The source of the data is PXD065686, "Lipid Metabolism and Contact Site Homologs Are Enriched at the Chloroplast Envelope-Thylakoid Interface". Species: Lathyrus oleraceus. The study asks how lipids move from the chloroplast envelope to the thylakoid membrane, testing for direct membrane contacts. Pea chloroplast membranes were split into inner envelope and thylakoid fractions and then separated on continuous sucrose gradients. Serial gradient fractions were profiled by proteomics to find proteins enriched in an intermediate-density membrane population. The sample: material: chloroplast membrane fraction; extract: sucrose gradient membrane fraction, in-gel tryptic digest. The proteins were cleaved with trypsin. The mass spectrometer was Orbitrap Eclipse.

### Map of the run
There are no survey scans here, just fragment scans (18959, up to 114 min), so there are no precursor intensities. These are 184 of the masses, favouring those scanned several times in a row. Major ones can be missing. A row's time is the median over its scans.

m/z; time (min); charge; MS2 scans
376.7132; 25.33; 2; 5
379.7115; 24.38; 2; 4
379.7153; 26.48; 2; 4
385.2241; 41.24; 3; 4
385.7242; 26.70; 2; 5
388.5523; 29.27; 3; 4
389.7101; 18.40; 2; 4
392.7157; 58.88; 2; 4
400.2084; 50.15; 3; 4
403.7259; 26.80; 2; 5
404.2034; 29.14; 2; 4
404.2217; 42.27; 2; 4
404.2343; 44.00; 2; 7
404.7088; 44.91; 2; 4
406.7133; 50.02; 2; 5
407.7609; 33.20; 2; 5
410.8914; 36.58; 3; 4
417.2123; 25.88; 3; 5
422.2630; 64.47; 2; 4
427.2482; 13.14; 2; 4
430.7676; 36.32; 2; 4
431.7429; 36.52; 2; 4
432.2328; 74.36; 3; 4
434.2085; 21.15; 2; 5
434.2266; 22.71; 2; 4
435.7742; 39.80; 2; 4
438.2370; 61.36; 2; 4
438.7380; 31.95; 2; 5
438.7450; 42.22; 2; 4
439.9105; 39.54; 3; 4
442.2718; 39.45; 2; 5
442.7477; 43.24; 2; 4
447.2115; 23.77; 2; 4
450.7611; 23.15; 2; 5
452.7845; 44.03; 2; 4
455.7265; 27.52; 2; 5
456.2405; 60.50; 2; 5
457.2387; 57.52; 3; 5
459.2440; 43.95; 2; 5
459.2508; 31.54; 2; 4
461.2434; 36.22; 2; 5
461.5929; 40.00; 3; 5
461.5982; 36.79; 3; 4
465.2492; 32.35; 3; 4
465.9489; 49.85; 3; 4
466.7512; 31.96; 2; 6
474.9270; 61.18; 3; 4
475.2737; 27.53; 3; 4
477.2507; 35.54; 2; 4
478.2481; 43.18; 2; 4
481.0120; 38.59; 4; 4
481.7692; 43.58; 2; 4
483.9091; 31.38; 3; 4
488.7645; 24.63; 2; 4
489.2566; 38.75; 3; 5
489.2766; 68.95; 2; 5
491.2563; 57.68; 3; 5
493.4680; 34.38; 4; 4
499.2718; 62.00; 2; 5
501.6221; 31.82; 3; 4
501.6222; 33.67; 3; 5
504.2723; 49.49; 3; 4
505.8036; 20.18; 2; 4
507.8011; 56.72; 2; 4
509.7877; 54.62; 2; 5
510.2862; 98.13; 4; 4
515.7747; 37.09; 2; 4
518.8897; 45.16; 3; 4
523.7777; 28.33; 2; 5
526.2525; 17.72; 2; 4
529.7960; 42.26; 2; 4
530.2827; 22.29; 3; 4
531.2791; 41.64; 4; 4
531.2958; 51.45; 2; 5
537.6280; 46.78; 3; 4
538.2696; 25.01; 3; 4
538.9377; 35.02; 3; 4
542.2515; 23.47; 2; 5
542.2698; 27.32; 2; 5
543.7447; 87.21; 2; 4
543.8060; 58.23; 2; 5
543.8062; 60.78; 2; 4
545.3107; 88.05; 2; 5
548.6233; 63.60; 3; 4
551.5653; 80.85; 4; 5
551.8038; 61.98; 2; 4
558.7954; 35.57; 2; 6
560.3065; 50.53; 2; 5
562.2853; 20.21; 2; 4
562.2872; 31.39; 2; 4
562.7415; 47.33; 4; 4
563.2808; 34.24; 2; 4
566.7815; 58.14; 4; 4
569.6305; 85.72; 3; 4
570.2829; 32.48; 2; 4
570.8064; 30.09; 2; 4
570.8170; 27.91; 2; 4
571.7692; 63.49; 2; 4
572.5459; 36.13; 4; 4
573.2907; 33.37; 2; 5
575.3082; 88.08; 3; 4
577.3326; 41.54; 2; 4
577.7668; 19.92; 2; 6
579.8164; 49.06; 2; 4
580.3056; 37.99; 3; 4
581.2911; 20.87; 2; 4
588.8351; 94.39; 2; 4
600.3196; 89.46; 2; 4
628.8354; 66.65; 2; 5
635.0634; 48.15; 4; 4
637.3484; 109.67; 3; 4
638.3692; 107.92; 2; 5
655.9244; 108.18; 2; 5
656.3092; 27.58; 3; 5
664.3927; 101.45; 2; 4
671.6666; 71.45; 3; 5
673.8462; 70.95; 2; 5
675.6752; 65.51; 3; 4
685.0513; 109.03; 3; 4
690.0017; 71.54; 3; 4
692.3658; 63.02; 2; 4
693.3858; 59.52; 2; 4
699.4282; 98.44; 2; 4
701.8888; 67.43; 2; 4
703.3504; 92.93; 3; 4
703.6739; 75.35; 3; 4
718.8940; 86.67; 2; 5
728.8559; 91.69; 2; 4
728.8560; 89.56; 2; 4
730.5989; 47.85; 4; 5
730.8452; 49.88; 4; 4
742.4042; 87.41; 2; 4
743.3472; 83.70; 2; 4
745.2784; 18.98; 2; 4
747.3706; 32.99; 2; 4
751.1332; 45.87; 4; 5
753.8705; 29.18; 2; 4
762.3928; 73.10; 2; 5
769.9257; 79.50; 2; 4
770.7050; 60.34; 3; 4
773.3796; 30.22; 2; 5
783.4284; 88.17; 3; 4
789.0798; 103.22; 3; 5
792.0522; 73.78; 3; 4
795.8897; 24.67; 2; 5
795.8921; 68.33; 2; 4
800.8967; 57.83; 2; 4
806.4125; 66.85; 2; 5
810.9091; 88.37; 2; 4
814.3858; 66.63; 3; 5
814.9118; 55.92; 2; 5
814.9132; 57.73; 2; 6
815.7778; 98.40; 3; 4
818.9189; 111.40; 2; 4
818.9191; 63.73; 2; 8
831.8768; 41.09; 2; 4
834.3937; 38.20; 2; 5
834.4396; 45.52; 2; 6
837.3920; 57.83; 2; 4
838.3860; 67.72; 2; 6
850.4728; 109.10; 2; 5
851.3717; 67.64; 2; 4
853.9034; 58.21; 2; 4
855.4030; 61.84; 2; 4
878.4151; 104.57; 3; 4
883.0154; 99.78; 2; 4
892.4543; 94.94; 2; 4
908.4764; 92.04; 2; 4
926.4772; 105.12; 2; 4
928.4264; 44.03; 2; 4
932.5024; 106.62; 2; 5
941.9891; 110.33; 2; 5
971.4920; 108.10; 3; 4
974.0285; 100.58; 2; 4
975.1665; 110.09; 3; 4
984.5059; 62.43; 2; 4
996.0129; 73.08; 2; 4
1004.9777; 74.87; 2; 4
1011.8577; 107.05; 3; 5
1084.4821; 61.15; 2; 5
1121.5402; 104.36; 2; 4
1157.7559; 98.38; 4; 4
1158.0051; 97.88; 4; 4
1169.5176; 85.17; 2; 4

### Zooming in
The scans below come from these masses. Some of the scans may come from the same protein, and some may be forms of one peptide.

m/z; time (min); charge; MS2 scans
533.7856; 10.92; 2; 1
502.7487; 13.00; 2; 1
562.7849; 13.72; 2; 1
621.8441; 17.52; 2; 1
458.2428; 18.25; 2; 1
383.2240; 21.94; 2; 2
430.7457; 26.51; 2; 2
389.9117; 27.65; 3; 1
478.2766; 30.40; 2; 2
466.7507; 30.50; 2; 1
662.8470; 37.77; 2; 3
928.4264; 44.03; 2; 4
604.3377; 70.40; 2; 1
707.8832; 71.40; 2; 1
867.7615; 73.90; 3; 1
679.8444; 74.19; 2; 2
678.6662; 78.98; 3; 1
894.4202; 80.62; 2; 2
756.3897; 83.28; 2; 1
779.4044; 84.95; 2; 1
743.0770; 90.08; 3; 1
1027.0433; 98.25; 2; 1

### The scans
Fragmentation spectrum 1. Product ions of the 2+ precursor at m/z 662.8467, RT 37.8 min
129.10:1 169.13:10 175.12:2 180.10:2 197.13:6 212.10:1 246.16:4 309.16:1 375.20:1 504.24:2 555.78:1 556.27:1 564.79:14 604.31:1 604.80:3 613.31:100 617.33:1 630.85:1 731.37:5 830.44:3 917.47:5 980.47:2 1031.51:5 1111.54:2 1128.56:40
Peptide: VPPNSVNLEEAR (confidence 0.99)
Source protein: NADH dehydrogenase [ubiquinone] 1 alpha subcomplex subunit 6 (KIW84_044824, A0A9D4XIP4)
Labelled peaks: y11(2+) (613.31) | y10 (1128.56) | y10(2+) (564.79) | a2 (169.13) | b2 (197.13) | y9 (1031.51) | y8 (917.47) | y6 (731.37) | y2 (246.16) | y11-17(2+) (604.80) | y7 (830.44) | y10-17 (1111.54) | y1 (175.12) | y4 (504.24) | y5 (617.33) | y10-18(2+) (555.78) | PN internal (212.10) | y10-17(2+) (556.27) | y11-18(2+) (604.31) | y3 (375.20) | PPN internal (309.16)

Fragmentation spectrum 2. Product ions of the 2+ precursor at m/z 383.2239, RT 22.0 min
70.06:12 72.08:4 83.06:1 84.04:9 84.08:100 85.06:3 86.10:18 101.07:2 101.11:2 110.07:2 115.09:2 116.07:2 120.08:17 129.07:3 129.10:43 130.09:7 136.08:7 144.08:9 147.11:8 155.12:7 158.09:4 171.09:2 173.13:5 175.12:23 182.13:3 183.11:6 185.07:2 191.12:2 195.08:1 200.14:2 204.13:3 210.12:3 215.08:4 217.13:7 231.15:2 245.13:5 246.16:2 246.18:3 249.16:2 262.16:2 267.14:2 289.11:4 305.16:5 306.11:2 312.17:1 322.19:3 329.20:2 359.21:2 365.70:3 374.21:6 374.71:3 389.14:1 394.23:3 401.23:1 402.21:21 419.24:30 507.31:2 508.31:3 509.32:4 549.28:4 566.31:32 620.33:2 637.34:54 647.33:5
Peptide: no peptide assigned

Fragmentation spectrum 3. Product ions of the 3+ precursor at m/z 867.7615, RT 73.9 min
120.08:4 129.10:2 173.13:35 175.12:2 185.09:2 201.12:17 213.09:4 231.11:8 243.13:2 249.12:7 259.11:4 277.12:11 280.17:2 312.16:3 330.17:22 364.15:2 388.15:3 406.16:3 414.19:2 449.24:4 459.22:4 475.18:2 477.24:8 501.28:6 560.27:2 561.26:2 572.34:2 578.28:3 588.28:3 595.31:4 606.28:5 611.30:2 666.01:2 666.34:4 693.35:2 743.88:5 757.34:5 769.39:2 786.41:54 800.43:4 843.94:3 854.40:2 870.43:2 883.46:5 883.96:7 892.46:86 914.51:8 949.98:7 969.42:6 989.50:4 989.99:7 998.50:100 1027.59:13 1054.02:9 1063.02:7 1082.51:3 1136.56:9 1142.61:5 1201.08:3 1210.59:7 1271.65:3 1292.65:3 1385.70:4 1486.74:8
Peptide: SLEFEPDPSLTNEDLKPTSPTQR (confidence 0.99)
Source protein: Neuronal calcium sensor 1 (KIW84_062087, A0A9D4W5Z4)
Labelled peaks: y18(2+) (998.50) | y16(2+) (892.46) | y7 (786.41) | a2 (173.13) | b3 (330.17) | b2 (201.12) | y9 (1027.59) | EF internal (277.12) | y19-18(2+) (1054.02) | y20(2+) (1136.56) | y8 (914.51) | y13 (1486.74) | b4 (477.24) | y16-17(2+) (883.96) | y17(2+) (949.98) | EF-28 internal (249.12) | y18-17(2+) (989.99) | y19(2+) (1063.02) | y4 (501.28) | b5 (606.28) | y16-18(2+) (883.46) | y10 (1142.61) | y13(2+) (743.88) | y12 (1385.70) | PD internal (213.09) | y8-17(2+) (449.24) | EF-18 internal (259.11) | F immonium (120.08) | y18-18(2+) (989.50) | y14(2+) (800.43) | b3-18 (312.16) | a5 (578.28) | y21(2+) (1201.08) | y11 (1271.65) | EFE internal (406.16) | y15(2+) (843.94) | EFE-18 internal (388.15) | PS internal (185.09) | y1 (175.12) | y7-17 (769.39) | LE internal (243.13) | y12(2+) (693.35) | PDPSLT internal (611.30)

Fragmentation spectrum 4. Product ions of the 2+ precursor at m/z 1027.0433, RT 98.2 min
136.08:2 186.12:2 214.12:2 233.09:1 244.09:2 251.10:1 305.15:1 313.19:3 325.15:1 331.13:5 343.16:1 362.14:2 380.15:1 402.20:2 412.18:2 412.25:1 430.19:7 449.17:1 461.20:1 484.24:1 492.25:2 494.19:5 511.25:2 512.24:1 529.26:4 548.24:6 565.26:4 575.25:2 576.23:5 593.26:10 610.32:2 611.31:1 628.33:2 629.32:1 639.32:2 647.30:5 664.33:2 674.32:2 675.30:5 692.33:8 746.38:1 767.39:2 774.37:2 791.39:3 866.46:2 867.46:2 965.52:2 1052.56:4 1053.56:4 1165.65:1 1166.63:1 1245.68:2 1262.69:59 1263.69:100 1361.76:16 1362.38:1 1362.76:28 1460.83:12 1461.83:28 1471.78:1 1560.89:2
Peptide: YSENVVVPISVVQFGPYR (confidence 0.99)
Source protein: Protein-S-isoprenylcysteine O-methyltransferase (KIW84_044580, A0A9D4XKX7)
Labelled peaks: y11 (1262.69) | y12 (1361.76) | y13 (1460.83) | b5 (593.26) | b6 (692.33) | SENV internal (430.19) | b5-17 (576.23) | SEN internal (331.13) | b4 (494.19) | b6-17 (675.30) | y9 iso1 (1053.56) | a5 (565.26) | y9 (1052.56) | NVV internal (313.19) | b7 (791.39) | y7 iso1 (867.46) | b7-17 (774.37) | y4 (492.25) | y7 (866.46) | a6 (664.33) | Y immonium (136.08) | b5-18 (575.25) | b6-18 (674.32) | y11-17 (1245.68) | b3-18 (362.14) | y6 (767.39) | y5 (639.32) | y8 (965.52) | b2 (251.10) | y10 (1165.65) | ENV-18 internal (325.15) | ENV internal (343.16) | b3 (380.15) | b2-18 (233.09) | NVVV internal (412.25)

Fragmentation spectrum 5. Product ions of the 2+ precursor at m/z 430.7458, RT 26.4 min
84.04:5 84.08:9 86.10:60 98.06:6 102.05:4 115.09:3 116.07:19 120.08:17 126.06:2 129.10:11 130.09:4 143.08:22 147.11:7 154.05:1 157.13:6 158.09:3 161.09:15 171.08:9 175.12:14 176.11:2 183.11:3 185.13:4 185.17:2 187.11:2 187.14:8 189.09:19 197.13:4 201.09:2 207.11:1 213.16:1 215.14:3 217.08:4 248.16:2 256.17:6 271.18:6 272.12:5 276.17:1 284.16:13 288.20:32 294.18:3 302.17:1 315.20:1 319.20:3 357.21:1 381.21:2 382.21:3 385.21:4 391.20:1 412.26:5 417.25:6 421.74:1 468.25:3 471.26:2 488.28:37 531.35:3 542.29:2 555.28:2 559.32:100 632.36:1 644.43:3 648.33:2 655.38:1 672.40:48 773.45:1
Peptide: STIAAEIR (confidence 0.99)
Source protein: NADH dehydrogenase [ubiquinone] 1 alpha subcomplex subunit 6 (KIW84_044824, A0A9D4XIP4)
Labelled peaks: y5 (559.32) | L/I immonium (86.10) | y6 (672.40) | y4 (488.28) | y2 (288.20) | AA internal (143.08) | b2 (189.09) | a2 (161.09) | y1 (175.12) | b3-18 (284.16) | b2-18 (171.08) | TI-28 internal (187.14) | y3 (417.25) | y2-17 (271.18) | IA-28 internal (157.13) | IAA internal (256.17) | AAE internal (272.12) | E-18 immonium (84.04) | IA internal (185.13) | E immonium (102.05) | TI-18 internal (197.13) | IAAE internal (385.21) | y1-17 (158.09) | AA-28 internal (115.09) | TI internal (215.14) | y4-17 (471.26) | y5-17 (542.29) | AE internal (201.09) | b6-18 (555.28) | TIAA internal (357.21) | b3 (302.17) | precursor-18(2+) (421.74) | y7 (773.45) | y6-17 (655.38)

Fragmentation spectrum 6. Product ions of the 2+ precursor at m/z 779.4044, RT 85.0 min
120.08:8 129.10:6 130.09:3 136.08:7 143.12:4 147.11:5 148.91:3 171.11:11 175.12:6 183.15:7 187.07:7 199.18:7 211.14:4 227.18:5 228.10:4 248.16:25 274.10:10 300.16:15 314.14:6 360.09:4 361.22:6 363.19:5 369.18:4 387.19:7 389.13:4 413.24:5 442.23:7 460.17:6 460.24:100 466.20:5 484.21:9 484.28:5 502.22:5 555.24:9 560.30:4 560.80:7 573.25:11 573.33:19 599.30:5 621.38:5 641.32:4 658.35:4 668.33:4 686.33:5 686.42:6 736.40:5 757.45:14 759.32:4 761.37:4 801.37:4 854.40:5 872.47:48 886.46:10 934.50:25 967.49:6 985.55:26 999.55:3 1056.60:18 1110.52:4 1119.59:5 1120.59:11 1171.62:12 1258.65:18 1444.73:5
Peptide: LGESDAIDALLPDTK (confidence 0.99)
Source protein: Neuronal calcium sensor 1 (KIW84_062087, A0A9D4W5Z4)
Labelled peaks: y4 (460.24) | y8 (872.47) | y9 (985.55) | y2 (248.16) | y5 (573.33) | y12 (1258.65) | y10 (1056.60) | b3 (300.16) | y7 (757.45) | y11 (1171.62) | b2 (171.11) | b6 (573.25) | GES internal (274.10) | b6-18 (555.24) | b5-18 (484.21) | LP-28 internal (183.15) | y4-18 (442.23) | b4 (387.19) | LL-28 internal (199.18) | GE internal (187.07) | y6 (686.42) | PDT internal (314.14) | b10-18 (967.49) | y1-18 (129.10) | b7 (686.33) | b5 (502.22) | y1 (147.11) | b9-18 (854.40) | y9-18(2+) (484.28) | y14 (1444.73) | LL internal (227.18) | y3 (363.19) | IDAL internal (413.24) | b7-18 (668.33) | a2 (143.12) | b8 (801.37) | GESD internal (389.13) | b4-18 (369.18) | LP internal (211.14) | a7 (658.35) | y1-17 (130.09)

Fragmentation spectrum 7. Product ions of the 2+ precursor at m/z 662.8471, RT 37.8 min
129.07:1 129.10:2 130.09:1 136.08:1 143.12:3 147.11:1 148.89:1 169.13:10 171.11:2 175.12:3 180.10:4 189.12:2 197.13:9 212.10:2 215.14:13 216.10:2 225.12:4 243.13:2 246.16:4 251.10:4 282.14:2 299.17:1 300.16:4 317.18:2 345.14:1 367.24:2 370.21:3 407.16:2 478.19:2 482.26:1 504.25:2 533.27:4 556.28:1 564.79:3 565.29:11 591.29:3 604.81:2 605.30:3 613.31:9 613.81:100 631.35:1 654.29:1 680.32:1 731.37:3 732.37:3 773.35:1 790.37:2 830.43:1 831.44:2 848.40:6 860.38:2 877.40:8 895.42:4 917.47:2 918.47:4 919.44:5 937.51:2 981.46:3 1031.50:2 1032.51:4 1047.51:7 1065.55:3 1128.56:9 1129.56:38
The same precursor as scan 1 and at about the same time. The peaks in common include that scan's y2, y6, y7, y8, y9, y10, y10(2+) and y11(2+).
Peptide: VPPNSVNLEEAR (confidence 0.99)
Source protein: NADH dehydrogenase [ubiquinone] 1 alpha subcomplex subunit 6 (KIW84_044824, A0A9D4XIP4)
Labelled peaks: a2 (169.13) | y11(2+) (613.31) | b2 (197.13) | y10 (1128.56) | y2 (246.16) | y6 (731.37) | y10(2+) (564.79) | y1 (175.12) | y8 (917.47) | y9 (1031.50) | y7 (830.43) | y10-17(2+) (556.28)

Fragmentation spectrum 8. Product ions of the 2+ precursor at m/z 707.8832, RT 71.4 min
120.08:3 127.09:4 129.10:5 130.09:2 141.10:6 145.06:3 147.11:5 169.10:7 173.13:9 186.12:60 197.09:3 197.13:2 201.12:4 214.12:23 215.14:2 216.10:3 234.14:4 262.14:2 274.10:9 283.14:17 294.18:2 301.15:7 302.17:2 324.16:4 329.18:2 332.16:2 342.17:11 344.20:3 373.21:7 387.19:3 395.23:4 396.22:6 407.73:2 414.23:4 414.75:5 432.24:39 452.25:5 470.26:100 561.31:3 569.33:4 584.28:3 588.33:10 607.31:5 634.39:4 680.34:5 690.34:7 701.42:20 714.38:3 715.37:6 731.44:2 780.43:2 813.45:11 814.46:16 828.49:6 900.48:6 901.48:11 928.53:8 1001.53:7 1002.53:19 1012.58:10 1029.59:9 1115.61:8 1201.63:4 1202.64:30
Peptide: NVSLTSPFVPPEK (confidence 0.99)
Source protein: mTERF protein (KIW84_030751, A0A9D4XPB4)
Labelled peaks: y4 (470.26) | a2 (186.12) | b2 (214.12) | b3-18 (283.14) | y7 (813.45) | SL-28 internal (173.13) | y3 (373.21) | b3 (301.15) | y9 (1001.53) | b4-18 (396.22) | y8 (900.48) | y1 (147.11) | y1-18 (129.10) | y4-18 (452.25) | b4 (414.23) | SL internal (201.12) | y11 (1201.63) | y5 (569.33) | PPE internal (324.16) | PFV internal (344.20) | b2-17 (197.09) | F immonium (120.08) | y1-17 (130.09) | LT internal (215.14) | VPP internal (294.18) | VP internal (197.13) | SLT internal (302.17)

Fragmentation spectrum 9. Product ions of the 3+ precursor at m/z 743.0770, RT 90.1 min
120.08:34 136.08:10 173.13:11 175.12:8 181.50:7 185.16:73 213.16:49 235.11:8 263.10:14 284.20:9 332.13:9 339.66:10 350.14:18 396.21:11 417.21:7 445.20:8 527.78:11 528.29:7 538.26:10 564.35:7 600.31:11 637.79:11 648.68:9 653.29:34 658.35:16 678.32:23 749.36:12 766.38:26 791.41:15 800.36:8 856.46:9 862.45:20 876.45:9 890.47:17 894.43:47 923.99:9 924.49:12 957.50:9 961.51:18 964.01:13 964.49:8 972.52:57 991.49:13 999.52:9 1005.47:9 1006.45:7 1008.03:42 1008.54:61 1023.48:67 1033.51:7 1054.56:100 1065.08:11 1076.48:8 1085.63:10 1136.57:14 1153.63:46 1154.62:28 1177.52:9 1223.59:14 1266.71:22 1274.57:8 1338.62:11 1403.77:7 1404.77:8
Peptide: VLAPSLENHIVPTYELLYR (confidence 0.99)
Source protein: mTERF protein (KIW84_030751, A0A9D4XPB4)
Labelled peaks: y8 (1054.56) | a2 (185.16) | y17(2+) iso1 (1008.54) | y16(2+) (972.52) | b2 (213.16) | y9 (1153.63) | y17(2+) (1008.03) | PSLENH internal (678.32) | y10 (1266.71) | b9 (961.51) | y16-17(2+) (964.01) | y15(2+) iso1 (924.49) | y8(2+) (527.78) | Y immonium (136.08) | y6 (856.46) | y16(3+) (648.68) | b3 (284.20) | y7 (957.50) | y15(2+) (923.99) | y17-17(2+) (999.52) | y11 iso1 (1404.77) | y1 (175.12) | y4 (564.35) | y11 (1403.77)

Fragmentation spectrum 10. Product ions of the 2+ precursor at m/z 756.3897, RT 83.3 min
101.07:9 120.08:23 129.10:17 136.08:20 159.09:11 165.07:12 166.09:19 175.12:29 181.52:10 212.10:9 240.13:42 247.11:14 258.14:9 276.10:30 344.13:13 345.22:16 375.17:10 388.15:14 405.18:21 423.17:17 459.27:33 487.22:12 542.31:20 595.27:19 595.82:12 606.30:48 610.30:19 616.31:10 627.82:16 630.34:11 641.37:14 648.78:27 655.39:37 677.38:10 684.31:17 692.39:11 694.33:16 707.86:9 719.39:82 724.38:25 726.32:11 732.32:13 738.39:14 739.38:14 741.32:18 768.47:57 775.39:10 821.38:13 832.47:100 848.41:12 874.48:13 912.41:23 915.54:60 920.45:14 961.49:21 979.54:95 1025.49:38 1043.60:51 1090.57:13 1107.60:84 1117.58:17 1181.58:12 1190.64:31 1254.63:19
Peptide: ASVM[+15.9949]QFLLM[+15.9949]NGLR (confidence 0.99)
Source protein: mTERF protein (KIW84_030751, A0A9D4XPB4)
Labelled peaks: y7 (832.47) | y8 (979.54) | y9 (1107.60) | y6 (719.39) | y8-64 (915.54) | y7-64 (768.47) | y9-64 (1043.60) | y5 (606.30) | b3-18 (240.13) | y6-64 (655.39) | y4 (459.27) | y10-64 (1190.64) | M[+15.9949]Q internal (276.10) | y1 (175.12) | F immonium (120.08) | b4 (405.18) | y5-64 (542.31) | y10 (1254.63) | M[+15.9949]QF internal (423.17) | y10(2+) (627.82) | y3 (345.22) | VM[+15.9949] internal (247.11) | y9-17 (1090.57) | y10-64(2+) (595.82) | b6-64 (616.31) | b7-18 (775.39) | VM[+15.9949]Q internal (375.17) | Q immonium (101.07) | b3 (258.14)

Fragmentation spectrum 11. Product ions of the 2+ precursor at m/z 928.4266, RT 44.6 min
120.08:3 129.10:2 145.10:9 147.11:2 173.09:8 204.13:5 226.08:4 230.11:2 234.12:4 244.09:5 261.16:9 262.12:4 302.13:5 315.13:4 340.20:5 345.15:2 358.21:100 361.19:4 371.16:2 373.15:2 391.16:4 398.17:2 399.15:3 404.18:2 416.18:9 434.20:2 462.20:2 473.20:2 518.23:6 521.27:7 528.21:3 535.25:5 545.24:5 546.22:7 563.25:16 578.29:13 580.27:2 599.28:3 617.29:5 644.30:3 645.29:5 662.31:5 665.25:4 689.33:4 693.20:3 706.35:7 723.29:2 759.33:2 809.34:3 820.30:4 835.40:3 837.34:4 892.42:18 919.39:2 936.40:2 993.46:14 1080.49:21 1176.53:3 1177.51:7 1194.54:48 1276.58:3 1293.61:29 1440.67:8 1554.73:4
Peptide: TAENFVNSTGEQGYPGGK (confidence 0.99)
Source protein: Chlorophyll a-b binding protein, chloroplastic (KIW84_015744, A0A9D5BRN9)
Labelled peaks: y4 (358.21) | y12 (1194.54) | y13 (1293.61) | y11 (1080.49) | y9 (892.42) | b5 (563.25) | y10 (993.46) | y6 (578.29) | a2 (145.10) | y3 (261.16) | b4 (416.18) | y14 (1440.67) | b2 (173.09) | y12-17 (1177.51) | y5 (521.27) | y7 (706.35) | b5-17 (546.22) | y2 (204.13) | b5-18 (545.24) | b6 (662.31) | b3 (302.13) | a5 (535.25) | EN internal (244.09) | y4-18 (340.20) | b6-17 (645.29) | EN-18 internal (226.08) | y7-17 (689.33) | y15 (1554.73) | NF internal (262.12) | NFV internal (361.19) | ENF internal (391.16) | NF-28 internal (234.12) | AEN internal (315.13) | b4-17 (399.15) | y13-17 (1276.58) | b6-18 (644.30) | y8 (835.40) | F immonium (120.08) | y12-18 (1176.53) | b7-17 (759.33) | ENF-18 internal (373.15) | y1 (147.11) | b4-18 (398.17) | AENF internal (462.20) | y1-18 (129.10)

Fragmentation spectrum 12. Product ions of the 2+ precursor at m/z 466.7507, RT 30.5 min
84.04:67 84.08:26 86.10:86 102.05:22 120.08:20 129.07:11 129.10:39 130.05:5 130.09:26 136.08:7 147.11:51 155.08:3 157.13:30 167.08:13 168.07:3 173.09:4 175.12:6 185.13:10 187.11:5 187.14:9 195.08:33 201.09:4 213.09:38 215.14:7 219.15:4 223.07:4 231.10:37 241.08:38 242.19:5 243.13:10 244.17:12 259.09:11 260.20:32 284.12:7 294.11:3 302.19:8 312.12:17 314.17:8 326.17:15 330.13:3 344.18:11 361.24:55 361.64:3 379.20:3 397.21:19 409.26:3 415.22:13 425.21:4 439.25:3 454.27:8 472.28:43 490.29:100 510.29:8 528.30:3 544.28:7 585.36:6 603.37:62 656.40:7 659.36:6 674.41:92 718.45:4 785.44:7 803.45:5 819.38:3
Peptide: EEALETLK (confidence 0.99)
Source protein: Transmembrane protein (KIW84_056748, A0A9D4WZ66)
Labelled peaks: y4 (490.29) | y6 (674.41) | L/I immonium (86.10) | E-18 immonium (84.04) | y5 (603.37) | y3 (361.24) | y1 (147.11) | y4-18 (472.28) | y1-18 (129.10) | b2-18 (241.08) | a2 (231.10) | y2 (260.20) | AL-28 internal (157.13) | K-17 immonium (84.08) | y1-17 (130.09) | a1 (102.05) | b3-18 (312.12) | LET-18 internal (326.17) | ALET internal (415.22) | LET internal (344.18) | b2 (259.09) | AL internal (185.13) | LE internal (243.13) | TL-28 internal (187.14) | y5(2+) (302.19) | EAL internal (314.17) | y7-18 (785.44) | y6-18 (656.40) | TL internal (215.14) | y5-18 (585.36) | y7 (803.45) | y2-18 (242.19) | b4-18 (425.21) | EA-28 internal (173.09) | EA internal (201.09) | b3 (330.13)

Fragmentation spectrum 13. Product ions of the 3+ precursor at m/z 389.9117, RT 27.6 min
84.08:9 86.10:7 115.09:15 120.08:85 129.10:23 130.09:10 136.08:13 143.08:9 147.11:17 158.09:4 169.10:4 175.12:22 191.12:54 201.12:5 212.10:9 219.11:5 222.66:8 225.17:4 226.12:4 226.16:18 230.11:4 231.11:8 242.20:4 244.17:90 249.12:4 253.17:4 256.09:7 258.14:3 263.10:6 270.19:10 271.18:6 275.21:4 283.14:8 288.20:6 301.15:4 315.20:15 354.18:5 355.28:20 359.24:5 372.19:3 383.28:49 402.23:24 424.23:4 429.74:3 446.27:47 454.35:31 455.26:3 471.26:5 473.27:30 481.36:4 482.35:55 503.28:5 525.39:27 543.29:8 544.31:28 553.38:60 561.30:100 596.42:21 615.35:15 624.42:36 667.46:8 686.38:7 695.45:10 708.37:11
Peptide: RLIVAAAASAPK (confidence 0.99)
Source protein: Chlorophyll a-b binding protein, chloroplastic (KIW84_015744, A0A9D5BRN9)
Labelled peaks: y2 (244.17) | b5 (553.38) | b4 (482.35) | b3 (383.28) | b6 (624.42) | a4 (454.35) | y5 (473.27) | y6 (544.31) | a5 (525.39) | y4 (402.23) | y1-18 (129.10) | a6 (596.42) | a3 (355.28) | y2-18 (226.16) | y1 (147.11) | AA-28 internal (115.09) | y3 (315.20) | y7 (615.35) | b2 (270.19) | b7 (695.45) | y1-17 (130.09) | K-17 immonium (84.08) | AAS-18 internal (212.10) | AA internal (143.08) | a7 (667.46) | L/I immonium (86.10) | y8 (686.38) | AAS internal (230.11) | AP internal (169.10) | AAAS internal (301.15) | a2 (242.20) | b2-17 (253.17) | y5-18 (455.26)
Apparently also in the isolation window: AFDSALR/2 at m/z 390.21, with y1 (175.12) | b2 (219.11) | y2 (288.20) | y3 (359.24) | y4 (446.27) | y5 (561.30) | y6 (708.37)

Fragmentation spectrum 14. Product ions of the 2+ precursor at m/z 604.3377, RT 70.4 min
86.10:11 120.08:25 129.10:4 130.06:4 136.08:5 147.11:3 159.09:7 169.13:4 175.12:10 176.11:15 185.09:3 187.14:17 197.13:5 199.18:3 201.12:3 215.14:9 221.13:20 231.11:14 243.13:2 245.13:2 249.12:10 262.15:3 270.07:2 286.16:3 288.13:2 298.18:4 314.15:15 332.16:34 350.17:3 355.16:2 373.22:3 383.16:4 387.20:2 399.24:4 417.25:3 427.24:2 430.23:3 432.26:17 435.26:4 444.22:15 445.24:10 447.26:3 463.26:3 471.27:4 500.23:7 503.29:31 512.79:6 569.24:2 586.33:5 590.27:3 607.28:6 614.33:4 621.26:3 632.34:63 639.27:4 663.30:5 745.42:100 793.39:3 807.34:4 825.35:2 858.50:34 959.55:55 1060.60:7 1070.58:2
Peptide: FTTIIEAGLSR (confidence 0.99)
Source protein: Transmembrane protein (KIW84_056748, A0A9D4WZ66)
Labelled peaks: y7 (745.42) | y6 (632.34) | y9 (959.55) | y8 (858.50) | b3-18 (332.16) | y5 (503.29) | F immonium (120.08) | a2 (221.13) | TI-28 internal (187.14) | y4 (432.26) | b2-18 (231.11) | L/I immonium (86.10) | b2 (249.12) | b4-18 (445.24) | y1 (175.12) | TI internal (215.14) | y10 (1060.60) | TI-18 internal (197.13) | y9-18(2+) (471.27) | a4 (435.26) | y6-18 (614.33) | b3 (350.17) | y2 (262.15) | b4 (463.26) | y7(2+) (373.22) | LS internal (201.12) | IE internal (243.13) | y2-17 (245.13)

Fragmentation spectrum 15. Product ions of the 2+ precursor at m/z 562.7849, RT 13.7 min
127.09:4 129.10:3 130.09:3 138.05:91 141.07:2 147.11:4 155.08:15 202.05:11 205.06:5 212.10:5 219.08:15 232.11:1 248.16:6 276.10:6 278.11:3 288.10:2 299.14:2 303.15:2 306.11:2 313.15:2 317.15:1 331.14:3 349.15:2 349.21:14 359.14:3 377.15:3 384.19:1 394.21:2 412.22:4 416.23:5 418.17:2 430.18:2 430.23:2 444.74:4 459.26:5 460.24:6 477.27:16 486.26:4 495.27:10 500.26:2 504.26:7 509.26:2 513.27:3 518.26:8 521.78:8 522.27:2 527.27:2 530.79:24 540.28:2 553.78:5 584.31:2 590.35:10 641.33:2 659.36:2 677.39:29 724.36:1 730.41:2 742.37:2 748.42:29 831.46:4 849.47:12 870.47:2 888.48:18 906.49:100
Peptide: AM[+15.9949]GTASIQTTK (confidence 0.99)
Source protein: Transmembrane protein (KIW84_056748, A0A9D4WZ66)
Labelled peaks: y9 (906.49) | y7 (748.42) | y6 (677.39) | precursor-64(2+) (530.79) | y9-18 (888.48) | y4 (477.27) | b2 (219.08) | b2-64 (155.08) | y3 (349.21) | y8 (849.47) | y10-64(2+) (495.27) | y5 (590.35) | y10-18(2+) (518.26) | y2 (248.16) | b3 (276.10) | y4-17 (460.24) | M[+15.9949]G internal (205.06) | precursor-18(2+) (553.78) | y8-18(2+) (416.23) | b3-64 (212.10) | y4-18 (459.26) | y1 (147.11) | y9-18(2+) (444.74) | y8-18 (831.46) | b4 (377.15) | b4-18 (359.14) | y1-18 (129.10) | y1-17 (130.09) | y10(2+) (527.27) | b7-64 (584.31) | a4 (349.15) | SIQT internal (430.23) | M[+15.9949]GT-18 internal (288.10) | b4-64 (313.15) | y7-18 (730.41) | b5-18 (430.18) | M[+15.9949]GT internal (306.11) | b5-64 (384.19) | GTAS internal (317.15)

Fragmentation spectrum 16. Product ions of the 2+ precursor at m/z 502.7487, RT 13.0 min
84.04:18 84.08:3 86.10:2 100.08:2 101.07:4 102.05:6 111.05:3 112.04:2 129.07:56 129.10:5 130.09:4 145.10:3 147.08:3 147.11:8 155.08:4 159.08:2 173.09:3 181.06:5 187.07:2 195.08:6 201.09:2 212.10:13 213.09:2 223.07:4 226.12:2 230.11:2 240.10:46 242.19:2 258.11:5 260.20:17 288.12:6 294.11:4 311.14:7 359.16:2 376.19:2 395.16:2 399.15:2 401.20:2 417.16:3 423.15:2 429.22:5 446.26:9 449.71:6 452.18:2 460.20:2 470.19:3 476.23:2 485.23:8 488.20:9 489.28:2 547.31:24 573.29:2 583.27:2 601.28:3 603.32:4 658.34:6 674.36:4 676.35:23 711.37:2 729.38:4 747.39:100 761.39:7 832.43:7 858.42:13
Peptide: not identified

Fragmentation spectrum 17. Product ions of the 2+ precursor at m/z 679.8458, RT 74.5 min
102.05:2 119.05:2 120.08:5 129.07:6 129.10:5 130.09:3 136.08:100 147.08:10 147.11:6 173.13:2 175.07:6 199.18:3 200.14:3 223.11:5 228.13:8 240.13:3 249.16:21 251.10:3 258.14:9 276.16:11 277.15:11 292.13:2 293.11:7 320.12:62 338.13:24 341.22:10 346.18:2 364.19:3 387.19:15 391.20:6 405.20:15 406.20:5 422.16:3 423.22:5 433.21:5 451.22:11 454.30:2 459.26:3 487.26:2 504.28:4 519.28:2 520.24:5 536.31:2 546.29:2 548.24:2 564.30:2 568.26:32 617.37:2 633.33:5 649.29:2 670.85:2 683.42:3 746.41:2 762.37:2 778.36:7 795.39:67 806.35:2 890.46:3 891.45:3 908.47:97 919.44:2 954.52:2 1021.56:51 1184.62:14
Peptide: SSYLLNLYEEK (confidence 0.99)
Source protein: mTERF protein (KIW84_030751, A0A9D4XPB4)
Labelled peaks: Y immonium (136.08) | y7 (908.47) | y6 (795.39) | b3-18 (320.12) | y8 (1021.56) | y4 (568.26) | b3 (338.13) | YL-28 internal (249.16) | y3 (405.20) | y3-18 (387.19) | y9 (1184.62) | b4 (451.22) | y2 (276.16) | YL internal (277.15) | LLN internal (341.22) | a2 (147.08) | y2-18 (258.14) | LN internal (228.13) | y6-17 (778.36) | YE internal (293.11) | y1 (147.11) | NLY internal (391.20) | b2 (175.07) | y1-18 (129.10) | a4 (423.22) | b4-18 (433.21) | SY-28 internal (223.11) | LYE internal (406.20) | NLYE internal (520.24) | YLLN internal (504.28) | LN-28 internal (200.14) | SY internal (251.10) | SYL internal (364.19) | y7-17 (891.45) | YEE internal (422.16) | y1-17 (130.09) | y7-18 (890.46) | SYL-18 internal (346.18) | LLNL internal (454.30) | b5-18 (546.29) | precursor-18(2+) (670.85) | a5 (536.31) | E immonium (102.05) | b5 (564.30)

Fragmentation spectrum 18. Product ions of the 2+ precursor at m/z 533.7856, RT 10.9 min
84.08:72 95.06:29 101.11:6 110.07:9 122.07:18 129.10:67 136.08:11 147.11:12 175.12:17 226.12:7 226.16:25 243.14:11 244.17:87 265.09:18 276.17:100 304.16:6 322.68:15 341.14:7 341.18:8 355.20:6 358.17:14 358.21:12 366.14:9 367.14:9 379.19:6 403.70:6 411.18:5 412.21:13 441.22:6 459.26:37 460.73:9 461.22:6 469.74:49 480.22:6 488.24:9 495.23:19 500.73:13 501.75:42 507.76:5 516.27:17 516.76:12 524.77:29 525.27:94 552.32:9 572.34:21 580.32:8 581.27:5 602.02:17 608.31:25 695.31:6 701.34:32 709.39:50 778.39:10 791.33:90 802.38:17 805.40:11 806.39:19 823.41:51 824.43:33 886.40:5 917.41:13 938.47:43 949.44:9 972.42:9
Peptide: KNDHITNPK (confidence 0.99)
Source protein: NADH dehydrogenase [ubiquinone] 1 alpha subcomplex subunit 6 (KIW84_044824, A0A9D4XIP4)
Labelled peaks: precursor-17(2+) (525.27) | y2 (244.17) | K-17 immonium (84.08) | y1-18 (129.10) | b7 (823.41) | y6 (709.39) | y8(2+) (469.74) | y8 (938.47) | y4 (459.26) | y7 (824.43) | precursor-18(2+) (524.77) | b5 (608.31) | y2-18 (226.16) | y5 (572.34) | b7-17 (806.39) | b4 (495.23) | b3 (358.17) | b7(2+) (412.21) | y3 (358.21) | y1 (147.11) | b7-18 (805.40) | b2 (243.14) | H immonium (110.07) | b8(2+) (460.73) | NDH internal (367.14) | y3-17 (341.18) | a5 (580.32) | b2-17 (226.12) | a1 (101.11) | y6(2+) (355.20) | y8-17(2+) (461.22) | NDHI internal (480.22)

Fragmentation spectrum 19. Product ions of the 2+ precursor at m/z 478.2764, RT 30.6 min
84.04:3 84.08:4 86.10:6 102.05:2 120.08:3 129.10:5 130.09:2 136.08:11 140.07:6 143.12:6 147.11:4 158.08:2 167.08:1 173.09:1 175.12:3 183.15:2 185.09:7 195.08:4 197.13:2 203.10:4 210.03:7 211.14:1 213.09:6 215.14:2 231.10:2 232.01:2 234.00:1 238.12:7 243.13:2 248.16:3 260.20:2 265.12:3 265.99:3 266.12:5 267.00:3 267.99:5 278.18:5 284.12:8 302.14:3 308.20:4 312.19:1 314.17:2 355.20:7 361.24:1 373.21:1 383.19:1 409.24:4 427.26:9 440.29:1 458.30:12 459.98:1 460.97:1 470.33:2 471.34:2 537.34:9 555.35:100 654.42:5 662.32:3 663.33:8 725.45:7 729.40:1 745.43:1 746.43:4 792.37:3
Peptide: ETAVPPLTK (confidence 0.99)
Source protein: HMA domain-containing protein (KIW84_012045, A0A9D5BGP6)
Labelled peaks: y5 (555.35) | y4 (458.30) | y5-18 (537.34) | b3-18 (284.12) | y7 (725.45) | b2-18 (213.09) | L/I immonium (86.10) | y6 (654.42) | y1-18 (129.10) | y5(2+) (278.18) | PPL internal (308.20) | K-17 immonium (84.08) | PPLT internal (409.24) | y1 (147.11) | a2 (203.10) | E-18 immonium (84.04) | y2 (248.16) | b3 (302.14) | a1 (102.05) | y1-17 (130.09) | b2 (231.10) | LT internal (215.14) | PL-28 internal (183.15) | VP internal (197.13) | PL internal (211.14) | TA internal (173.09) | PLT internal (312.19) | y3 (361.24) | b4-18 (383.19) | y4-18 (440.29)

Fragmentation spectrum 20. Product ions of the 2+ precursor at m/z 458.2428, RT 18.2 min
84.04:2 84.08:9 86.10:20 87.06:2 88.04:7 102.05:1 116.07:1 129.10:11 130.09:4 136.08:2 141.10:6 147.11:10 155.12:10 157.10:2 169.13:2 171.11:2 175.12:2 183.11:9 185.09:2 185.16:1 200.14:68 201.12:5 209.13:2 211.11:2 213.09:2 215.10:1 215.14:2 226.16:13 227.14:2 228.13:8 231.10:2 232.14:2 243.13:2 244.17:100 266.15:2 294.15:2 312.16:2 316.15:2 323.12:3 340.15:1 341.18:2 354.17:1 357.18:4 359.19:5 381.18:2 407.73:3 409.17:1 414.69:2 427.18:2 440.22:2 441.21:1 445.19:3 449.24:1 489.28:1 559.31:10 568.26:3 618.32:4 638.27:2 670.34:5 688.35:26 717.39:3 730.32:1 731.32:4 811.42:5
Peptide: NIETVDPK (confidence 0.99)
Source protein: Cytochrome P450 monooxygenase 28 (KIW84_010534, A0A9D4YPN0)
Labelled peaks: y2 (244.17) | a2 (200.14) | y6 (688.35) | L/I immonium (86.10) | y2-18 (226.16) | y1-18 (129.10) | y1 (147.11) | y5 (559.31) | TV-18 internal (183.11) | K-17 immonium (84.08) | b2 (228.13) | D immonium (88.04) | y3 (359.19) | TV internal (201.12) | y6-18 (670.34) | y1-17 (130.09) | b3 (357.18) | ETVD internal (445.19) | b2-17 (211.11) | y3-18 (341.18) | DP internal (213.09) | E-18 immonium (84.04) | VDP internal (312.16) | y2-17 (227.14) | TVD internal (316.15) | a1 (87.06) | ET internal (231.10) | DP-28 internal (185.09) | IE-28 internal (215.14) | b4-18 (440.22) | IE internal (243.13) | VD internal (215.10) | E immonium (102.05) | b3-17 (340.15) | precursor-18(2+) (449.24)

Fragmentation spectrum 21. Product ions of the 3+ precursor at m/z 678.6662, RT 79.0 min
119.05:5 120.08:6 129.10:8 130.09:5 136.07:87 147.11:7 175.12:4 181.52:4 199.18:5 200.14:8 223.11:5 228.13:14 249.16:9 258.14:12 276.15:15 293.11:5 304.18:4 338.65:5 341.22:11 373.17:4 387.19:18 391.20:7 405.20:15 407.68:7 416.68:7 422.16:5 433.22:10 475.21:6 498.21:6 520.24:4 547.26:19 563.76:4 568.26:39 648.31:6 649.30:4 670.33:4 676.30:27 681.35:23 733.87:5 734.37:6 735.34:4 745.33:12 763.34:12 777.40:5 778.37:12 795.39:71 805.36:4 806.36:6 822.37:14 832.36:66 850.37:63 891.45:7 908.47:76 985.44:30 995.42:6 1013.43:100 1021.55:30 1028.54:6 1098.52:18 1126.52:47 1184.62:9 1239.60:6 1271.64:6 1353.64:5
Relative to scan 17, the neutral mass is about 675.30 Da heavier. Recurring here: scan 17's y1, y2, y3, y4, y6, y7, y8 and y9. Moved by the same mass: that scan's b2 to 850.37 (b7 here), b3 to 1013.43 (b8 here), b4 to 1126.52 (b9 here), b5 to 1239.60 (b10 here).
Peptide: RFENESSYLLNLYEEK (confidence 0.99)
Source protein: mTERF protein (KIW84_030751, A0A9D4XPB4)
Labelled peaks: b8 (1013.43) | Y immonium (136.07) | y7 (908.47) | y6 (795.39) | b7-18 (832.36) | b7 (850.37) | b9 (1126.52) | y4 (568.26) | a8 (985.44) | y8 (1021.55) | b5 (676.30) | y5 (681.35) | b4 (547.26) | y3-18 (387.19) | a9 (1098.52) | y3 (405.20) | y2 (276.15) | LN internal (228.13) | a7 (822.37) | b6 (763.34) | b6-18 (745.33) | y2-18 (258.14) | LLN internal (341.22) | b3 (433.22) | y9 (1184.62) | y1-18 (129.10) | LN-28 internal (200.14) | b7-18(2+) (416.68) | y1 (147.11) | y7-17 (891.45) | NLY internal (391.20) | a5 (648.31) | b8-18 (995.42) | b12(2+) iso1 (734.37) | b8-18(2+) (498.21) | F immonium (120.08) | b10 (1239.60) | y10 (1271.64) | b5(2+) (338.65) | YE internal (293.11) | YEE internal (422.16) | y1-17 (130.09) | b11 (1353.64) | b12(2+) (733.87) | NLYE internal (520.24) | b2 (304.18) | b6-18(2+) (373.17) | b9(2+) (563.76) | a6 (735.34)

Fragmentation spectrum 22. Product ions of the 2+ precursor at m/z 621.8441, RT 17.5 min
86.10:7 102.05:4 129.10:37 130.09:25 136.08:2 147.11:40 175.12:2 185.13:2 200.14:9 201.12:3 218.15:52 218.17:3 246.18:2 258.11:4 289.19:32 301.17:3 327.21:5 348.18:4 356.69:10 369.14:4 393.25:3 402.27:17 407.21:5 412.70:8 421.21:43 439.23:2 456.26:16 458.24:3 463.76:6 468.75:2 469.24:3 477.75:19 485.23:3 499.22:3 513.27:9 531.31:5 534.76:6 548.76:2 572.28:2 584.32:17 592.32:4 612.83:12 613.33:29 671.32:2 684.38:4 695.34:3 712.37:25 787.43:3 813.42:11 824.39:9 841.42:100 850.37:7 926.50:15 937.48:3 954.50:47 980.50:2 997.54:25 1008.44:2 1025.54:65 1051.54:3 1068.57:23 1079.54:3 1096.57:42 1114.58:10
Peptide: RGLEQQELAAK (confidence 0.99)
Source protein: NADH dehydrogenase [ubiquinone] 1 alpha subcomplex subunit 6 (KIW84_044824, A0A9D4XIP4)
Labelled peaks: b7 (841.42) | b9 (1025.54) | y2 (218.15) | b8 (954.50) | b7(2+) (421.21) | b10 (1096.57) | y1 (147.11) | y1-18 (129.10) | y3 (289.19) | precursor-17(2+) (613.33) | y1-17 (130.09) | b6 (712.37) | a9 (997.54) | y10-18 (1068.57) | b8(2+) (477.75) | b5 (584.32) | y4 (402.27) | b4 (456.26) | a8 (926.50) | a7 (813.42) | b6(2+) (356.69) | b7-17 (824.39) | y2-18 (200.14) | b9(2+) (513.27) | b7-17(2+) (412.70) | L/I immonium (86.10) | b3 (327.21) | y5 (531.31) | E immonium (102.05) | EQ internal (258.11) | b6-17(2+) (348.18) | a6 (684.38) | b8-17 (937.48) | b8-17(2+) (469.24) | b6-17 (695.34) | y2-17 (201.12) | y7 (787.43) | b10-17 (1079.54) | b8-18(2+) (468.75) | b4-17 (439.23) | LA internal (185.13)

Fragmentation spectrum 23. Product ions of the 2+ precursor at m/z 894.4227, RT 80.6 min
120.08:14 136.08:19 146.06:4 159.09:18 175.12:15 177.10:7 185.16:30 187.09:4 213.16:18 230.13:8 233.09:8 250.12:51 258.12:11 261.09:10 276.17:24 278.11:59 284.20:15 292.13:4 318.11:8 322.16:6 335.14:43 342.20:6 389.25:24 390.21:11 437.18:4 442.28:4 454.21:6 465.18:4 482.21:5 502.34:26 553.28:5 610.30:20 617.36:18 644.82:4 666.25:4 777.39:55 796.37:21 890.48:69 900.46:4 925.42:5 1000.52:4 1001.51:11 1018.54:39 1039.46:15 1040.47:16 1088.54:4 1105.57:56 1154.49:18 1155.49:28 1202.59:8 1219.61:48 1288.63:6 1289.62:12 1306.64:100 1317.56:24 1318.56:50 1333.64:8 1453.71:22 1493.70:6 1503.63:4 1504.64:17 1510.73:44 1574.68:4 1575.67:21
Peptide: NYGFSNSQLC[+57.0215]DIITR (confidence 0.99)
Source protein: mTERF protein (KIW84_030751, A0A9D4XPB4)
Labelled peaks: y11 (1306.64) | y7 (890.48) | b2 (278.11) | y9 (1105.57) | y6 (777.39) | a2 (250.12) | y10 (1219.61) | y13 (1510.73) | b3 (335.14) | y8 (1018.54) | y4 (502.34) | y2 (276.17) | y3 (389.25) | y12 (1453.71) | Y immonium (136.08) | y5 (617.36) | y1 (175.12) | F immonium (120.08) | y11-17 (1289.62) | y8-17 (1001.51) | b2-17 (261.09) | b3-17 (318.11) | y10-17 (1202.59) | y11-18 (1288.63) | y13-17 (1493.70) | a4 (454.21) | DII internal (342.20) | b4 (482.21) | y11-18(2+) (644.82) | b6-17 (666.25) | b4-17 (465.18) | y8-18 (1000.52) | GFS internal (292.13) | y9-17 (1088.54)

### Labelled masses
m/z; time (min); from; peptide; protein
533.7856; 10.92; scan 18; KNDHITNPK; NADH dehydrogenase [ubiquinone] 1 alpha subcomplex subunit 6 (A0A9D4XIP4)
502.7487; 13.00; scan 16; unassigned; -
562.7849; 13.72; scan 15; AM[+15.9949]GTASIQTTK; Transmembrane protein (A0A9D4WZ66)
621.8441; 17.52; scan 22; RGLEQQELAAK; NADH dehydrogenase [ubiquinone] 1 alpha subcomplex subunit 6 (A0A9D4XIP4)
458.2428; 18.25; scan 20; NIETVDPK; Cytochrome P450 monooxygenase 28 (A0A9D4YPN0)
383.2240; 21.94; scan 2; unassigned; -
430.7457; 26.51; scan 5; STIAAEIR; NADH dehydrogenase [ubiquinone] 1 alpha subcomplex subunit 6 (A0A9D4XIP4)
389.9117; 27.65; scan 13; RLIVAAAASAPK; Chlorophyll a-b binding protein, chloroplastic (A0A9D5BRN9)
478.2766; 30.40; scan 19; ETAVPPLTK; HMA domain-containing protein (A0A9D5BGP6)
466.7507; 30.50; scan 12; EEALETLK; Transmembrane protein (A0A9D4WZ66)
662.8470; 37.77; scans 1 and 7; VPPNSVNLEEAR; NADH dehydrogenase [ubiquinone] 1 alpha subcomplex subunit 6 (A0A9D4XIP4)
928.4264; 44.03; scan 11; TAENFVNSTGEQGYPGGK; Chlorophyll a-b binding protein, chloroplastic (A0A9D5BRN9)
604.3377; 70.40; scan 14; FTTIIEAGLSR; Transmembrane protein (A0A9D4WZ66)
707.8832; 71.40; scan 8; NVSLTSPFVPPEK; mTERF protein (A0A9D4XPB4)
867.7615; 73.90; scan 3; SLEFEPDPSLTNEDLKPTSPTQR; Neuronal calcium sensor 1 (A0A9D4W5Z4)
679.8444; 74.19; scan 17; SSYLLNLYEEK; mTERF protein (A0A9D4XPB4)
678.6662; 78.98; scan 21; RFENESSYLLNLYEEK; mTERF protein (A0A9D4XPB4)
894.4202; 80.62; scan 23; NYGFSNSQLC[+57.0215]DIITR; mTERF protein (A0A9D4XPB4)
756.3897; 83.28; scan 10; ASVM[+15.9949]QFLLM[+15.9949]NGLR; mTERF protein (A0A9D4XPB4)
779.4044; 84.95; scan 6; LGESDAIDALLPDTK; Neuronal calcium sensor 1 (A0A9D4W5Z4)
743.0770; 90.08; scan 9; VLAPSLENHIVPTYELLYR; mTERF protein (A0A9D4XPB4)
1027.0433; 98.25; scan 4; YSENVVVPISVVQFGPYR; Protein-S-isoprenylcysteine O-methyltransferase (A0A9D4XKX7)

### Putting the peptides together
- Scans 1, 5, 7, 18 and 22: 4 peptides of NADH dehydrogenase [ubiquinone] 1 alpha subcomplex subunit 6 (KIW84_044824, A0A9D4XIP4). These scans cover residues 10-21, 55-71 and 106-116 of its 133 residues.
- Scans 3 and 6: 2 peptides of Neuronal calcium sensor 1 (KIW84_062087, A0A9D4W5Z4). These scans cover residues 85-107 and 565-579 of its 579 residues.
- Scans 8, 9, 10, 17, 21 and 23: 6 peptides of mTERF protein (KIW84_030751, A0A9D4XPB4). These scans cover residues 114-128, 168-186, 349-361, 364-376 and 385-400 of its 413 residues.
- Scans 11 and 13: 2 peptides of Chlorophyll a-b binding protein, chloroplastic (KIW84_015744, A0A9D5BRN9). These scans cover residues 45-56 and 183-200 of its 260 residues.
- Scans 12, 14 and 15: 3 peptides of Transmembrane protein (KIW84_056748, A0A9D4WZ66). These scans cover residues 139-157 and 182-192 of its 288 residues.